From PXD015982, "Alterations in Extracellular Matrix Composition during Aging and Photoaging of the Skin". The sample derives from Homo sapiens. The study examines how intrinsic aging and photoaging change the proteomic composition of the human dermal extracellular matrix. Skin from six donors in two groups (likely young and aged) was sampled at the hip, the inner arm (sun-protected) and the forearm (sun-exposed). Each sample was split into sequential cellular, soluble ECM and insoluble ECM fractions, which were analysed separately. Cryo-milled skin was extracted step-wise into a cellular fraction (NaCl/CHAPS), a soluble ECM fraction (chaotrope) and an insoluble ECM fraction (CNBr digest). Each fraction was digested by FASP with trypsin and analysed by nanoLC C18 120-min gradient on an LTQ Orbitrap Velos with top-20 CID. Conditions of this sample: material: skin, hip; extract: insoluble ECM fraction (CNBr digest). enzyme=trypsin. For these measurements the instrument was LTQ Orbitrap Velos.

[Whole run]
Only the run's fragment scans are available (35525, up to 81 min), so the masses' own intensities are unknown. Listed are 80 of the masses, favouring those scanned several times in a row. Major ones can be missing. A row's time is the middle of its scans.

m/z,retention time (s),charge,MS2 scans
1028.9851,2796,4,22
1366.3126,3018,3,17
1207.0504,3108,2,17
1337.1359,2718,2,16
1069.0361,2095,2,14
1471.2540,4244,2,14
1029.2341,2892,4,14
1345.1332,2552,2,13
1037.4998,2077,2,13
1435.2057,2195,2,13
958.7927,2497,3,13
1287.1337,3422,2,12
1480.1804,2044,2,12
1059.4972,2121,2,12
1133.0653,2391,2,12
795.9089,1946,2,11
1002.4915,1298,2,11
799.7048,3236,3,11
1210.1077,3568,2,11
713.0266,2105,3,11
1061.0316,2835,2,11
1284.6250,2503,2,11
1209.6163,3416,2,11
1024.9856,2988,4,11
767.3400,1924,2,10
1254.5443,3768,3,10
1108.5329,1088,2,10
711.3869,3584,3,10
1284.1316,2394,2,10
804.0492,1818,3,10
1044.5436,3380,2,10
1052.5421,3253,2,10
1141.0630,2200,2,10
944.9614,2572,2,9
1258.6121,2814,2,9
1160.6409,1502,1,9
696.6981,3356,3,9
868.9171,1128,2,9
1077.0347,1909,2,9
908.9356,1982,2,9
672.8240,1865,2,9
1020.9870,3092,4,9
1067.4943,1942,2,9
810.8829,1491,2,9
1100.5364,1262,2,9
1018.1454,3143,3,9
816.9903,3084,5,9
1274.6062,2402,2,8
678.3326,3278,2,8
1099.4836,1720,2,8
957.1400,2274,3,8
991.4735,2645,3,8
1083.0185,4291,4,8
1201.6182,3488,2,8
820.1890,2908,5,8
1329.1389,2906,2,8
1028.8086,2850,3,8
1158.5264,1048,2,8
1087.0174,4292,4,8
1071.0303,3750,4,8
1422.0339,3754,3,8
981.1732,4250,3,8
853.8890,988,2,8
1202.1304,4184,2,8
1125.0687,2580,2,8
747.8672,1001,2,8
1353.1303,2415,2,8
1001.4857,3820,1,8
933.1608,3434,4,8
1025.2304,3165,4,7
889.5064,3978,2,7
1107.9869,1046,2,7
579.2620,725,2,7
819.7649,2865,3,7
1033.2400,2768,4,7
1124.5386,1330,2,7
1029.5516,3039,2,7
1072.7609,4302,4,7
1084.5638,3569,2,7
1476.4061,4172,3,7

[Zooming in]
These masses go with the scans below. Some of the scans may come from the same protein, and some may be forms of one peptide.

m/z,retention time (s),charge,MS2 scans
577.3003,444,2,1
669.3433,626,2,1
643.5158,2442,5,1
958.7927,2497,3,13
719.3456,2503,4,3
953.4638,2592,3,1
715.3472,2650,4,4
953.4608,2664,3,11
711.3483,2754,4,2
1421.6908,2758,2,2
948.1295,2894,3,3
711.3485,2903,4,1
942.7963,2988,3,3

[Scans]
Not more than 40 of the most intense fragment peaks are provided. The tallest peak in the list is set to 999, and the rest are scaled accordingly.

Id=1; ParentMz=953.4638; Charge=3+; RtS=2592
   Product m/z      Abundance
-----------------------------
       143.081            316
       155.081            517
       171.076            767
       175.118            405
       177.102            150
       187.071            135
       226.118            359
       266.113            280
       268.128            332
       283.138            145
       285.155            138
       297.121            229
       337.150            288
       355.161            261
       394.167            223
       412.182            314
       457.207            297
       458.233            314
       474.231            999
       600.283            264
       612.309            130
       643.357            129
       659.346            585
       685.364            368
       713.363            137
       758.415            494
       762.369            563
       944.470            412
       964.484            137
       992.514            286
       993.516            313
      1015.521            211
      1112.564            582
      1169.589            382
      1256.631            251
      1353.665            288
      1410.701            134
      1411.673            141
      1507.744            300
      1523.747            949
Putative peptide: GEQGPP[Oxidation]GPPGFQGLP[Oxidation]GPSGPAGEVGKP[Oxidation]GER [0.20] or GEQGPPGPP[Oxidation]GFQGLP[Oxidation]GPSGPAGEVGKP[Oxidation]GER [0.20]
The fragments leave the site open.
Fragment assignments (best match):
mz,ion
175.12,y1
474.23,y4
659.35,y6
758.42,y7
944.47,y9
1015.52,y10
1112.56,y11
1169.59,y12
1256.63,y13
1353.67,y14
1410.70,y15
1523.75,y16
762.37,y16²⁺
187.07,b2
457.21,y4-NH3
297.12,b3-H2O
143.08,internal P[Oxidation]G-CO
155.08,internal GP
171.08,internal P[Oxidation]G
226.12,internal GPA
268.13,internal GPP[Oxidation]
283.14,internal QGP
355.16,internal P[Oxidation]GPS
412.18,internal EQGP

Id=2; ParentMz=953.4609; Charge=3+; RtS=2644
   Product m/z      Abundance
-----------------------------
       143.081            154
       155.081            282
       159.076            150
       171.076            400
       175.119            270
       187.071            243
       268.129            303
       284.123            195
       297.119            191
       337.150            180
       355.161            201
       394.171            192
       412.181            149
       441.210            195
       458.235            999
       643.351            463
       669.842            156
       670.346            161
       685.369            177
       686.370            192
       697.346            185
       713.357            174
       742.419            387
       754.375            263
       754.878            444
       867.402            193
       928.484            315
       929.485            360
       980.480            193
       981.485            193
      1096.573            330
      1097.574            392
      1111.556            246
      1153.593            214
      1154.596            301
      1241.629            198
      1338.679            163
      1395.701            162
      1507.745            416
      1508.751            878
Putative peptide: GEQGPP[Oxidation]GPP[Oxidation]GFQGLP[Oxidation]GPSGPAGEVGKPGER [0.30]
Fragment assignments:
mz,ion
175.12,y1
458.24,y4
643.35,y6
742.42,y7
928.48,y9
1096.57,y11
1153.59,y12
1507.75,y16
754.38,y16²⁺
187.07,b2
441.21,y4-NH3
297.12,b3-H2O
159.08,a2
268.13,internal GPP[Oxidation]
284.12,internal PGE
355.16,internal P[Oxidation]GPS
412.18,internal EQGP
754.88,y16²⁺ 13C
929.49,y9 13C
1097.57,y11 13C
1154.60,y12 13C

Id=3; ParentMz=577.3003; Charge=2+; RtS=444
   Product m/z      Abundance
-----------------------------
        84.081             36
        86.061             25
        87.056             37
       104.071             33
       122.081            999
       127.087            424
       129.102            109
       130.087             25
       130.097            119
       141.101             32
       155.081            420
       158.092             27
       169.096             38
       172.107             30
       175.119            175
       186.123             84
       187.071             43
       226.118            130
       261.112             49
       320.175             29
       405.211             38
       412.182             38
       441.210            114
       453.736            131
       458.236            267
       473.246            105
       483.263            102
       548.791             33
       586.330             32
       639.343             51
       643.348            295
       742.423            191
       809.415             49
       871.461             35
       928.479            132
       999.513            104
Putative peptide: GPAGEVGKPGER [0.99]
Fragment assignments:
mz,ion
175.12,y1
458.24,y4
586.33,y5
643.35,y6
742.42,y7
871.46,y8
928.48,y9
999.51,y10
548.79,y11²⁺
155.08,b2
226.12,b3
412.18,b5
158.09,y1-NH3
441.21,y4-NH3
127.09,a2
141.10,internal PA-CO
169.10,internal PA
186.12,internal GK
187.07,internal GE
84.08,imm K-NH3

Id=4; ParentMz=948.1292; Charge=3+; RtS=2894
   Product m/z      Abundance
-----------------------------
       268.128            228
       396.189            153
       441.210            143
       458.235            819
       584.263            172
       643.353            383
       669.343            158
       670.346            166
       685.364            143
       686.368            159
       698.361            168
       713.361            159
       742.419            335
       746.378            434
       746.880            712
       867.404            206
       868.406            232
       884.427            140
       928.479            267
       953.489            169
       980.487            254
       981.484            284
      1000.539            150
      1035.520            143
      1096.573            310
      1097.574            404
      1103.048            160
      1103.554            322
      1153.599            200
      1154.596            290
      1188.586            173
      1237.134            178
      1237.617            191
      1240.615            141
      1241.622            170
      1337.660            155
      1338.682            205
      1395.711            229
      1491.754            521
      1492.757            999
Putative peptide: GEQGPP[Oxidation]GPP[Oxidation]GFQGLPGPSGPAGEVGKPGER [0.30]
Fragment assignments:
mz,ion
458.24,y4
643.35,y6
742.42,y7
928.48,y9
1096.57,y11
1153.60,y12
1240.62,y13
1337.66,y14
669.34,y14²⁺
1491.75,y16
746.38,y16²⁺
441.21,y4-NH3
268.13,internal GPP[Oxidation]
396.19,internal QGPP[Oxidation]
746.88,y16²⁺ 13C
1097.57,y11 13C
1241.62,y13 13C

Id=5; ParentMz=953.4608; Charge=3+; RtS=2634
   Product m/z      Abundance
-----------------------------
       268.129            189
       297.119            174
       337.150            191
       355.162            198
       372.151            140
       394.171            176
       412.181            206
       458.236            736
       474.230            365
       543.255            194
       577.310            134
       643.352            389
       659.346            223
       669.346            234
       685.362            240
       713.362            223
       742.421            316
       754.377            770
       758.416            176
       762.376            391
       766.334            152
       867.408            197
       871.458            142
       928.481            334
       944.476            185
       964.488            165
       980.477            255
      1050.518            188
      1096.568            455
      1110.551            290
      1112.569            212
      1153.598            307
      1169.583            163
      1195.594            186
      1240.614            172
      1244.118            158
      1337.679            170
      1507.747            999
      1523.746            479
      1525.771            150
Putative peptide: no confident match

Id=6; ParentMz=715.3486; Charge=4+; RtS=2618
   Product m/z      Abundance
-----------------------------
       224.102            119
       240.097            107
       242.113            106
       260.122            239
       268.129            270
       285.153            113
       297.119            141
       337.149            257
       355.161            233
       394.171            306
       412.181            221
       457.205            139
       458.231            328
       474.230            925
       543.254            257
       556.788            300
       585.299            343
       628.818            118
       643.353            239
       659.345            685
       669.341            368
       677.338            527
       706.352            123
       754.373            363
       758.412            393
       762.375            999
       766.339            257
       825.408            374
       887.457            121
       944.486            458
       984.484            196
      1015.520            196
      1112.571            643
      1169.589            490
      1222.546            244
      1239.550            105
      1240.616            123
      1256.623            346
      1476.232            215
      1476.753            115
Putative peptide: GEQGPP[Oxidation]GPPGFQGLP[Oxidation]GPSGPAGEVGKP[Oxidation]GER [0.15] or GEQGPPGPP[Oxidation]GFQGLP[Oxidation]GPSGPAGEVGKP[Oxidation]GER [0.15]
The fragments leave the site open.
Fragment assignments (best match):
mz,ion
474.23,y4
659.35,y6
758.41,y7
887.46,y8
944.49,y9
1015.52,y10
1112.57,y11
556.79,y11²⁺
1169.59,y12
585.30,y12²⁺
1256.62,y13
628.82,y13²⁺
677.34,y14²⁺
762.38,y16²⁺
1222.55,b13
457.21,y4-NH3
297.12,b3-H2O
224.10,internal GPS-H2O
242.11,internal GPS
268.13,internal GPP[Oxidation]
355.16,internal P[Oxidation]GPS
412.18,internal EQGP

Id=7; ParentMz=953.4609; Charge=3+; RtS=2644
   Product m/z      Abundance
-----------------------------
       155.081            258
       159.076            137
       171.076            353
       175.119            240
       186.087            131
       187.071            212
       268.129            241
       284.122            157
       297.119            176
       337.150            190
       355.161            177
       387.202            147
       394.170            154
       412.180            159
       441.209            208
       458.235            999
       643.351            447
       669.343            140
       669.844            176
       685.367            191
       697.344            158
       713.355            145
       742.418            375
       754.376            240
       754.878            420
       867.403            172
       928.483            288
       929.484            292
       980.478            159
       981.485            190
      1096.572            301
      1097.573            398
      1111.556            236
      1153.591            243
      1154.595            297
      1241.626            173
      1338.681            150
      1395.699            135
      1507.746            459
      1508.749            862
Putative peptide: GEQGPP[Oxidation]GPP[Oxidation]GFQGLP[Oxidation]GPSGPAGEVGKPGER [0.30]
Fragment assignments:
mz,ion
175.12,y1
458.24,y4
643.35,y6
742.42,y7
928.48,y9
1096.57,y11
1153.59,y12
669.34,y14²⁺
1507.75,y16
754.38,y16²⁺
187.07,b2
441.21,y4-NH3
297.12,b3-H2O
159.08,a2
155.08,internal GP
171.08,internal P[Oxidation]G
186.09,internal QG
268.13,internal GPP[Oxidation]
284.12,internal PGE
355.16,internal P[Oxidation]GPS
412.18,internal EQGP
669.84,y14²⁺ 13C
754.88,y16²⁺ 13C
929.48,y9 13C
1097.57,y11 13C
1154.60,y12 13C

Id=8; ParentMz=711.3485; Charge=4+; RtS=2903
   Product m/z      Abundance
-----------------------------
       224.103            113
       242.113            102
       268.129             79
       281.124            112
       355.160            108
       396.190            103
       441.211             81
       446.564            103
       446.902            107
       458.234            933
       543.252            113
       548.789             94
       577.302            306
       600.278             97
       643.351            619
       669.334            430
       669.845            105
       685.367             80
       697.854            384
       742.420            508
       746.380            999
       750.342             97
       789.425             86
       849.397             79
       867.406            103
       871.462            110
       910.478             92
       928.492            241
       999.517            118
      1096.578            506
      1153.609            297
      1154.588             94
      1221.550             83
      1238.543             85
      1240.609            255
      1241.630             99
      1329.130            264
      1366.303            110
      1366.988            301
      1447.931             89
Putative peptide: GEQGPP[Oxidation]GPP[Oxidation]GFQGLPGPSGPAGEVGKPGER [0.30]
Fragment assignments:
mz,ion
458.23,y4
643.35,y6
742.42,y7
871.46,y8
928.49,y9
999.52,y10
1096.58,y11
548.79,y11²⁺
577.30,y12²⁺
446.56,y14³⁺
697.85,y15²⁺
746.38,y16²⁺
1238.54,b13
441.21,y4-NH3
910.48,y9-H2O
224.10,internal GPS-H2O
242.11,internal GPS
268.13,internal GPP[Oxidation]
355.16,internal PAGE
396.19,internal QGPP[Oxidation]
543.25,internal PP[Oxidation]GFQ
600.28,internal PP[Oxidation]GFQG
446.90,y14³⁺ 13C

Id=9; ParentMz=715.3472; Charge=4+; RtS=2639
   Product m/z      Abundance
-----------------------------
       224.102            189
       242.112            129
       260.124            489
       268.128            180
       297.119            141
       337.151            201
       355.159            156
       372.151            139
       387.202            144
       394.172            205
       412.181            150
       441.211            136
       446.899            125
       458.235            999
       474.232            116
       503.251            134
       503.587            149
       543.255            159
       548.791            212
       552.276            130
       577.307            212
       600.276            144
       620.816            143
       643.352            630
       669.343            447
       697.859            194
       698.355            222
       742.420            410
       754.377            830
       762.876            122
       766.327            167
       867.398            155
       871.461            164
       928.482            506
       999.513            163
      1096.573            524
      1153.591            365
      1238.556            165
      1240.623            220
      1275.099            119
Putative peptide: GEQGPP[Oxidation]GPP[Oxidation]GFQGLP[Oxidation]GPSGPAGEVGKPGER [0.30]
Fragment assignments:
mz,ion
458.24,y4
643.35,y6
742.42,y7
871.46,y8
928.48,y9
999.51,y10
1096.57,y11
548.79,y11²⁺
1153.59,y12
1240.62,y13
620.82,y13²⁺
669.34,y14²⁺
697.86,y15²⁺
754.38,y16²⁺
503.25,y16³⁺
372.15,b4
441.21,y4-NH3
297.12,b3-H2O
224.10,internal GPS-H2O
242.11,internal GPS
268.13,internal GPP[Oxidation]
355.16,internal P[Oxidation]GPS
412.18,internal EQGP
543.26,internal PP[Oxidation]GFQ
600.28,internal PP[Oxidation]GFQG
503.59,y16³⁺ 13C
698.36,y15²⁺ 13C

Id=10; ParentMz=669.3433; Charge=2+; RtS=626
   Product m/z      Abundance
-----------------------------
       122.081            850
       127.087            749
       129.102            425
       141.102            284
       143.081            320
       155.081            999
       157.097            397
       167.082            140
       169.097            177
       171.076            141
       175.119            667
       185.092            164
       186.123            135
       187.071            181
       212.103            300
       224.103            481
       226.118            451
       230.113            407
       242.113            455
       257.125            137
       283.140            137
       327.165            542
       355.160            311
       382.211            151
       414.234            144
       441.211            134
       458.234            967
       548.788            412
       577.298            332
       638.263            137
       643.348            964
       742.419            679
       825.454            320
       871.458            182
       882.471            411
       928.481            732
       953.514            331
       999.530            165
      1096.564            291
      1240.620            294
Against scan 3, this peptide measures about 184.09 Da heavier. Shared peaks include that scan's y1, y4, y6, y7, y8, y9, y10 and y11²⁺.
Putative peptide: PSGPAGEVGKPGER [0.99]
Fragment assignments:
mz,ion
175.12,y1
458.23,y4
643.35,y6
742.42,y7
871.46,y8
928.48,y9
999.53,y10
1096.56,y11
548.79,y11²⁺
577.30,y12²⁺
1240.62,y13
185.09,b2
242.11,b3
441.21,y4-NH3
167.08,b2-H2O
224.10,b3-H2O
157.10,a2
127.09,internal GP-CO
141.10,internal PA-CO
155.08,internal GP
169.10,internal PA
186.12,internal GK
187.07,internal GE
226.12,internal GPA
283.14,internal GPAG
355.16,internal PAGE
414.23,internal EVGK

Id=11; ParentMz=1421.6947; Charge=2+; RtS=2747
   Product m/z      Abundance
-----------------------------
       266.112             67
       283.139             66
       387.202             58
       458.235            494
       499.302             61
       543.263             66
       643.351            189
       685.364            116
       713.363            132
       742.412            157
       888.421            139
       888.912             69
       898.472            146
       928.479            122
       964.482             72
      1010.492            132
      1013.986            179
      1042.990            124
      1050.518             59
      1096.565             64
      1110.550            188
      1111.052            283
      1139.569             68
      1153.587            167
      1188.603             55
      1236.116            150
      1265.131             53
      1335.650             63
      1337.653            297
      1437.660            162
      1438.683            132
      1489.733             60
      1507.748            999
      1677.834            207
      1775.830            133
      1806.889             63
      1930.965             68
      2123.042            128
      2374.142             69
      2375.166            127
Putative peptide: GEQGPPGPP[Oxidation]GFQGLP[Oxidation]GPSGPAGEVGKPGER [0.40]
Fragment assignments:
mz,ion
458.24,y4
643.35,y6
742.41,y7
928.48,y9
1096.57,y11
1153.59,y12
1507.75,y16
1677.83,y18
2123.04,y22
1110.55,y23²⁺
2374.14,y25
1236.12,y26²⁺
1335.65,b14
1489.73,y16-H2O
283.14,internal QGP
1111.05,y23²⁺ 13C

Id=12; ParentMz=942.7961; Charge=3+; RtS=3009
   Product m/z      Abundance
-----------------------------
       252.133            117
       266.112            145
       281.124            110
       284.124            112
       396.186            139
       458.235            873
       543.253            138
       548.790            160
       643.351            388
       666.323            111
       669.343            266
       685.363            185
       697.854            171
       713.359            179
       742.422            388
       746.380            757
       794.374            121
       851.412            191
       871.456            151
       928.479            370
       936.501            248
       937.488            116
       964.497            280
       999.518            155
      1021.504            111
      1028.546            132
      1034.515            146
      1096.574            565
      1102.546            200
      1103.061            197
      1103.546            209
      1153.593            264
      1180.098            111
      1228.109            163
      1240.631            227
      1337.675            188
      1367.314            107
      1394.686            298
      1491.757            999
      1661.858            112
Compared with scan 10, this peptide measures about 1488.69 Da heavier. Shared peaks include scan 10's y6, y7, y8, y9, y10, y11, y11²⁺ and y13.
Putative peptide: GEQGPPGPP[Oxidation]GFQGLPGPSGPAGEVGKPGER [0.55] or GEQGPP[Oxidation]GPPGFQGLPGPSGPAGEVGKPGER [0.10]
The fragments leave the site open.
Fragment assignments (best match):
mz,ion
458.24,y4
643.35,y6
742.42,y7
871.46,y8
928.48,y9
999.52,y10
1096.57,y11
548.79,y11²⁺
1153.59,y12
1240.63,y13
1337.68,y14
669.34,y14²⁺
1394.69,y15
697.85,y15²⁺
1491.76,y16
746.38,y16²⁺
1661.86,y18
1102.55,y23²⁺
1228.11,y26²⁺
252.13,internal GPP
266.11,internal PGE-H2O
284.12,internal PGE
396.19,internal PGPSG
543.25,internal PP[Oxidation]GFQ

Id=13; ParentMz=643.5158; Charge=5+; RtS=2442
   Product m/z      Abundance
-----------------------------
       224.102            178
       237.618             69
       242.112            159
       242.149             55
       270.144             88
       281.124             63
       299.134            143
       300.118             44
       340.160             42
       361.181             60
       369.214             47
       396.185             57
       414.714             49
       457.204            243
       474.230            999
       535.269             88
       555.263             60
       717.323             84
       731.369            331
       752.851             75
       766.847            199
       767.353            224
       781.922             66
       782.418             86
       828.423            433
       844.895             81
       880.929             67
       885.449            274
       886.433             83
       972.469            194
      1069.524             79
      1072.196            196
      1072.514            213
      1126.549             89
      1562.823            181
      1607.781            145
Putative peptide: GPSGPP[Oxidation]GPDGNKGEP[Oxidation]GVVGAVGTAGPSGPSGLP[Oxidation]GER [0.35]
Fragment assignments:
mz,ion
361.18,y3
474.23,y4
237.62,y4²⁺
731.37,y7
828.42,y8
414.71,y8²⁺
885.45,y9
972.47,y10
1069.52,y11
535.27,y11²⁺
1126.55,y12
242.11,b3
299.13,b4
396.19,b5
717.32,b16²⁺
766.85,b17²⁺
844.90,b19²⁺
457.20,y4-NH3
555.26,y12-NH3²⁺
224.10,b3-H2O
281.12,b4-H2O
270.14,internal P[Oxidation]GV
300.12,internal GEP[Oxidation]
369.21,internal P[Oxidation]GVV
767.35,b17²⁺ 13C

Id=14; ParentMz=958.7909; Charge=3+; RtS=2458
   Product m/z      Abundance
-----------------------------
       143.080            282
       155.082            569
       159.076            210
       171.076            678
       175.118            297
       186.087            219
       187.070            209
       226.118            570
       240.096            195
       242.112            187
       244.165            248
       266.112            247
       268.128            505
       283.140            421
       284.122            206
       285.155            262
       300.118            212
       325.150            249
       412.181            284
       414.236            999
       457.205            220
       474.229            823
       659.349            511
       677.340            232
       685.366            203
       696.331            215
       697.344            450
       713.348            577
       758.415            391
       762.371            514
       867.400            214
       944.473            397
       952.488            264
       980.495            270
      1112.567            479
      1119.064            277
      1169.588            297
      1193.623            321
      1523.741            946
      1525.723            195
Putative peptide: GEQGPP[Oxidation]GPP[Oxidation]GFQGLP[Oxidation]GPSGPAGEVGKP[Oxidation]GER [0.30]
Fragment assignments:
mz,ion
175.12,y1
474.23,y4
659.35,y6
758.42,y7
944.47,y9
1112.57,y11
1169.59,y12
677.34,y14²⁺
1523.74,y16
762.37,y16²⁺
187.07,b2
457.21,y4-NH3
697.34,y15-NH3²⁺
159.08,a2
143.08,internal P[Oxidation]G-CO
155.08,internal GP
171.08,internal P[Oxidation]G
186.09,internal QG
226.12,internal GPA
242.11,internal GPS
268.13,internal GPP[Oxidation]
283.14,internal QGP
300.12,internal P[Oxidation]GE
325.15,internal GPP[Oxidation]G
412.18,internal EQGP
414.24,internal EVGK

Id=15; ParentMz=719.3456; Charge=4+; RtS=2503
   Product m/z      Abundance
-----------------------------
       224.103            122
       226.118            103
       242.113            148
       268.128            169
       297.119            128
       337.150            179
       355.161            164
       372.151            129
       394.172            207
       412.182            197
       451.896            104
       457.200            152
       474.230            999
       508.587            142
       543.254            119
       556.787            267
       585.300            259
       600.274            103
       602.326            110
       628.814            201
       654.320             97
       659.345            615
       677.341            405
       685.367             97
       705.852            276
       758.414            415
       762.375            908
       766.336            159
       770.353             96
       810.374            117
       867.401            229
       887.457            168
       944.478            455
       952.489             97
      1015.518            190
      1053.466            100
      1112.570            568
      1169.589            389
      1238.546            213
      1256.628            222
Putative peptide: GEQGPP[Oxidation]GPP[Oxidation]GFQGLP[Oxidation]GPSGPAGEVGKP[Oxidation]GER [0.60]
Fragment assignments:
mz,ion
474.23,y4
602.33,y5
659.35,y6
758.41,y7
887.46,y8
944.48,y9
1015.52,y10
1112.57,y11
556.79,y11²⁺
1169.59,y12
585.30,y12²⁺
1256.63,y13
628.81,y13²⁺
677.34,y14²⁺
451.90,y14³⁺
705.85,y15²⁺
762.38,y16²⁺
508.59,y16³⁺
372.15,b4
1053.47,b11
1238.55,b13
457.20,y4-NH3
297.12,b3-H2O
224.10,internal GPS-H2O
226.12,internal GPA
242.11,internal GPS
268.13,internal GPP[Oxidation]
355.16,internal P[Oxidation]GPS
412.18,internal EQGP
543.25,internal PP[Oxidation]GFQ
600.27,internal PP[Oxidation]GFQG

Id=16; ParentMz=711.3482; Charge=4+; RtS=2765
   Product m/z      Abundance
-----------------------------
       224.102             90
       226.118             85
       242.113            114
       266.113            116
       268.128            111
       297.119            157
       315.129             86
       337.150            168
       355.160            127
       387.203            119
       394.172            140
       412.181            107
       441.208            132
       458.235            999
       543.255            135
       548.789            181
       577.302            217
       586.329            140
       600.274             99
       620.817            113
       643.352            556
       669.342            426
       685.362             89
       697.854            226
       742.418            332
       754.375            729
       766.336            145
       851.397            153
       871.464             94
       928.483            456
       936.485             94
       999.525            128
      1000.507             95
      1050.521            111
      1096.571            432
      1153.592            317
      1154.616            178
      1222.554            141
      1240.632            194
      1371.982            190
Putative peptide: GEQGPPGPP[Oxidation]GFQGLP[Oxidation]GPSGPAGEVGKPGER [0.35] or GEQGPP[Oxidation]GPPGFQGLP[Oxidation]GPSGPAGEVGKPGER [0.30]
The fragments leave the site open.
Fragment assignments (best match):
mz,ion
458.24,y4
586.33,y5
643.35,y6
742.42,y7
871.46,y8
928.48,y9
999.53,y10
1096.57,y11
548.79,y11²⁺
1153.59,y12
577.30,y12²⁺
1240.63,y13
620.82,y13²⁺
669.34,y14²⁺
697.85,y15²⁺
754.38,y16²⁺
315.13,b3
1222.55,b13
441.21,y4-NH3
297.12,b3-H2O
224.10,internal GPS-H2O
226.12,internal GPA
242.11,internal GPS
268.13,internal GPP[Oxidation]
355.16,internal P[Oxidation]GPS
412.18,internal EQGP
543.26,internal PP[Oxidation]GFQ
600.27,internal PP[Oxidation]GFQG

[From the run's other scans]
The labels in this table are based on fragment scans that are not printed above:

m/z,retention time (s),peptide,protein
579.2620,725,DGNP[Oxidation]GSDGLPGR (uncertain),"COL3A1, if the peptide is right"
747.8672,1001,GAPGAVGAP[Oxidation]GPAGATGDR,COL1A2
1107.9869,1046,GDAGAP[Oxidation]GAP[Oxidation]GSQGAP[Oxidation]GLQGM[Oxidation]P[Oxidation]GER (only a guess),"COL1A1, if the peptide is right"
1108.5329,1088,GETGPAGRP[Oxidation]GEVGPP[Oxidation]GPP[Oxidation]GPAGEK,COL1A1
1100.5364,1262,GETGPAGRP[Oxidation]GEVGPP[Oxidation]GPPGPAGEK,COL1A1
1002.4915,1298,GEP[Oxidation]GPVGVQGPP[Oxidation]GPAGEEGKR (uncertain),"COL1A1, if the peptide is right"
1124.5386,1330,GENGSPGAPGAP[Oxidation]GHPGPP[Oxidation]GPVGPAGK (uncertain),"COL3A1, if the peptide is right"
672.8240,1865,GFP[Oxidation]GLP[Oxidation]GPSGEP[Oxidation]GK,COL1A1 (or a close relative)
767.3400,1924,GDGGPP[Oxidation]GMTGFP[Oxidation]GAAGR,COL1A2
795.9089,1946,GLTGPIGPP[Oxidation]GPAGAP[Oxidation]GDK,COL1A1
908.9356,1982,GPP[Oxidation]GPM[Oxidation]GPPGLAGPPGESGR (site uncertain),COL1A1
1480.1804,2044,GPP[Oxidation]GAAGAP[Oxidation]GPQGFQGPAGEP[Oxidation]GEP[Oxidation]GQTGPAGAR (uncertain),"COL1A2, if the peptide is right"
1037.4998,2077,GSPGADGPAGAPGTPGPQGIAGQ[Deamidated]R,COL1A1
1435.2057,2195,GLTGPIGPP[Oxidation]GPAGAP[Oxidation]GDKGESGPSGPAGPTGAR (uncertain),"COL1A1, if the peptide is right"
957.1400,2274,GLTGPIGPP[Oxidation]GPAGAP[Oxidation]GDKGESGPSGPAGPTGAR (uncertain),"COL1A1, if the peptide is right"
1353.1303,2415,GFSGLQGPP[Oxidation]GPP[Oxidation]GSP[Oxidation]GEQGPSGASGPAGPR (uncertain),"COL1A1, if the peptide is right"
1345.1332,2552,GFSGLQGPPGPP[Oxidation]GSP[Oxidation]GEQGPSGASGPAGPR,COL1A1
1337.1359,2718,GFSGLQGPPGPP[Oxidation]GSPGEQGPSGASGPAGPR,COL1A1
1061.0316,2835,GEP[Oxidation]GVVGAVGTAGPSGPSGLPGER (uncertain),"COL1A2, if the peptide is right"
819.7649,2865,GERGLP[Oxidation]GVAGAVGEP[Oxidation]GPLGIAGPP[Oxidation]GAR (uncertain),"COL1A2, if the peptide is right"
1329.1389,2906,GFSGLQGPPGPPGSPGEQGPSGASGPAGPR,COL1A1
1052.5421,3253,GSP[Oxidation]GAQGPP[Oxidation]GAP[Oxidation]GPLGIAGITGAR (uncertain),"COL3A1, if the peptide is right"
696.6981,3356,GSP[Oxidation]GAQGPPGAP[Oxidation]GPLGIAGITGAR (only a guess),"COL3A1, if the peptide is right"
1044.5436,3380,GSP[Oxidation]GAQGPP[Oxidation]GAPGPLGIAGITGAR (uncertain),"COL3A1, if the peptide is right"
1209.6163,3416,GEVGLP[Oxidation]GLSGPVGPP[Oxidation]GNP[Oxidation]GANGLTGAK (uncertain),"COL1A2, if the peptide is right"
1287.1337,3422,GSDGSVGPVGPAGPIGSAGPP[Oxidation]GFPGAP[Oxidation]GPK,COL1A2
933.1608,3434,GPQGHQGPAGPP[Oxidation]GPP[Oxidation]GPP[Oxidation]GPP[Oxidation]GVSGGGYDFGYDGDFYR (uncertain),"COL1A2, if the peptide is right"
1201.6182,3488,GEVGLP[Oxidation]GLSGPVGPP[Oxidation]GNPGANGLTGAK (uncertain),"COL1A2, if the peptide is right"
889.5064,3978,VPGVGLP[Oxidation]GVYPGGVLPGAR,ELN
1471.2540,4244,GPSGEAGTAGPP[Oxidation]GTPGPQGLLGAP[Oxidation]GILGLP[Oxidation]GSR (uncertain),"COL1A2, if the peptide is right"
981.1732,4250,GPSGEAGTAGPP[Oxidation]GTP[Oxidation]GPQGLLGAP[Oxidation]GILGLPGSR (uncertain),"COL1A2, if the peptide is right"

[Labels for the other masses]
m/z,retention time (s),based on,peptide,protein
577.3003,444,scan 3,GPAGEVGKPGER,COL1A2
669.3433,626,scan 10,PSGPAGEVGKPGER,COL1A2
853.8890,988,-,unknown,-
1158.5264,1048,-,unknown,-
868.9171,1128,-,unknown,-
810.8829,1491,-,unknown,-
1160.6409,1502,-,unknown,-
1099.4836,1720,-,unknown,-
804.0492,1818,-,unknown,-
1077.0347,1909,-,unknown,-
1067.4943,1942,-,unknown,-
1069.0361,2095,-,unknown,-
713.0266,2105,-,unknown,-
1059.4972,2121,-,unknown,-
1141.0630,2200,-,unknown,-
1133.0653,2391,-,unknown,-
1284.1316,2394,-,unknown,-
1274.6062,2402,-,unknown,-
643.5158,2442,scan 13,GPSGPP[Oxidation]GPDGNKGEP[Oxidation]GVVGAVGTAGPSGPSGLP[Oxidation]GER (only a guess),"COL1A2, if the peptide is right"
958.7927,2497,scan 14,GEQGPP[Oxidation]GPP[Oxidation]GFQGLP[Oxidation]GPSGPAGEVGKP[Oxidation]GER (only a guess),"COL1A2, if the peptide is right"
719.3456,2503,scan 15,GEQGPP[Oxidation]GPP[Oxidation]GFQGLP[Oxidation]GPSGPAGEVGKP[Oxidation]GER (uncertain),"COL1A2, if the peptide is right"
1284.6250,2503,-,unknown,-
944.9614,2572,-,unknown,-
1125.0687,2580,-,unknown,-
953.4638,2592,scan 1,GEQGPP[Oxidation]GPPGFQGLP[Oxidation]GPSGPAGEVGKP[Oxidation]GER (only a guess),"COL1A2, if the peptide is right"
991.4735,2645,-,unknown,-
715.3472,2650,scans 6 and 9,GEQGPP[Oxidation]GPP[Oxidation]GFQGLP[Oxidation]GPSGPAGEVGKPGER (only a guess),"COL1A2, if the peptide is right"
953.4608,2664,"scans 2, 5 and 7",GEQGPP[Oxidation]GPP[Oxidation]GFQGLP[Oxidation]GPSGPAGEVGKPGER (only a guess),"COL1A2, if the peptide is right"
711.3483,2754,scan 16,GEQGPPGPP[Oxidation]GFQGLP[Oxidation]GPSGPAGEVGKPGER (only a guess),"COL1A2, if the peptide is right"
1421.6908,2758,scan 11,GEQGPPGPP[Oxidation]GFQGLP[Oxidation]GPSGPAGEVGKPGER (only a guess),"COL1A2, if the peptide is right"
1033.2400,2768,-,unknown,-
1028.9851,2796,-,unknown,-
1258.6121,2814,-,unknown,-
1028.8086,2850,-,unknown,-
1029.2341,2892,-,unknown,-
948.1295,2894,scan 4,GEQGPP[Oxidation]GPP[Oxidation]GFQGLPGPSGPAGEVGKPGER (only a guess),"COL1A2, if the peptide is right"
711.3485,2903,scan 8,GEQGPP[Oxidation]GPP[Oxidation]GFQGLPGPSGPAGEVGKPGER (only a guess),"COL1A2, if the peptide is right"
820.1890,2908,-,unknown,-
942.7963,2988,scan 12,GEQGPPGPP[Oxidation]GFQGLPGPSGPAGEVGKPGER (uncertain),"COL1A2, if the peptide is right"
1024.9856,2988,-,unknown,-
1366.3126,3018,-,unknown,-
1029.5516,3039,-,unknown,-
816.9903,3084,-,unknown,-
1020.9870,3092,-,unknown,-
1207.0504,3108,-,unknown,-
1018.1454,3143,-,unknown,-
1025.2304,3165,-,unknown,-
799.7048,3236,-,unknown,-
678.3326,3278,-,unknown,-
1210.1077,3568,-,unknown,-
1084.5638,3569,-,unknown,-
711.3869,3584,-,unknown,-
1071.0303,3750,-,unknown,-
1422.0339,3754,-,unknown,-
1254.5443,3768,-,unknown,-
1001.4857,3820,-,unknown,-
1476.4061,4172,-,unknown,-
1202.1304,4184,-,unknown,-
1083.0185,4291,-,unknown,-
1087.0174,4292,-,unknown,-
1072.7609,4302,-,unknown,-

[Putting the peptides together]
- Scans 3 and 10: 2 peptides of Collagen alpha-2(I) chain (COL1A2, P08123). These scans cover residues 560-573 of its 1366 residues. Scans 1, 2, 4, 6, 7, 8, 9, 11, 12, 13, 14, 15 and 16 may belong here too.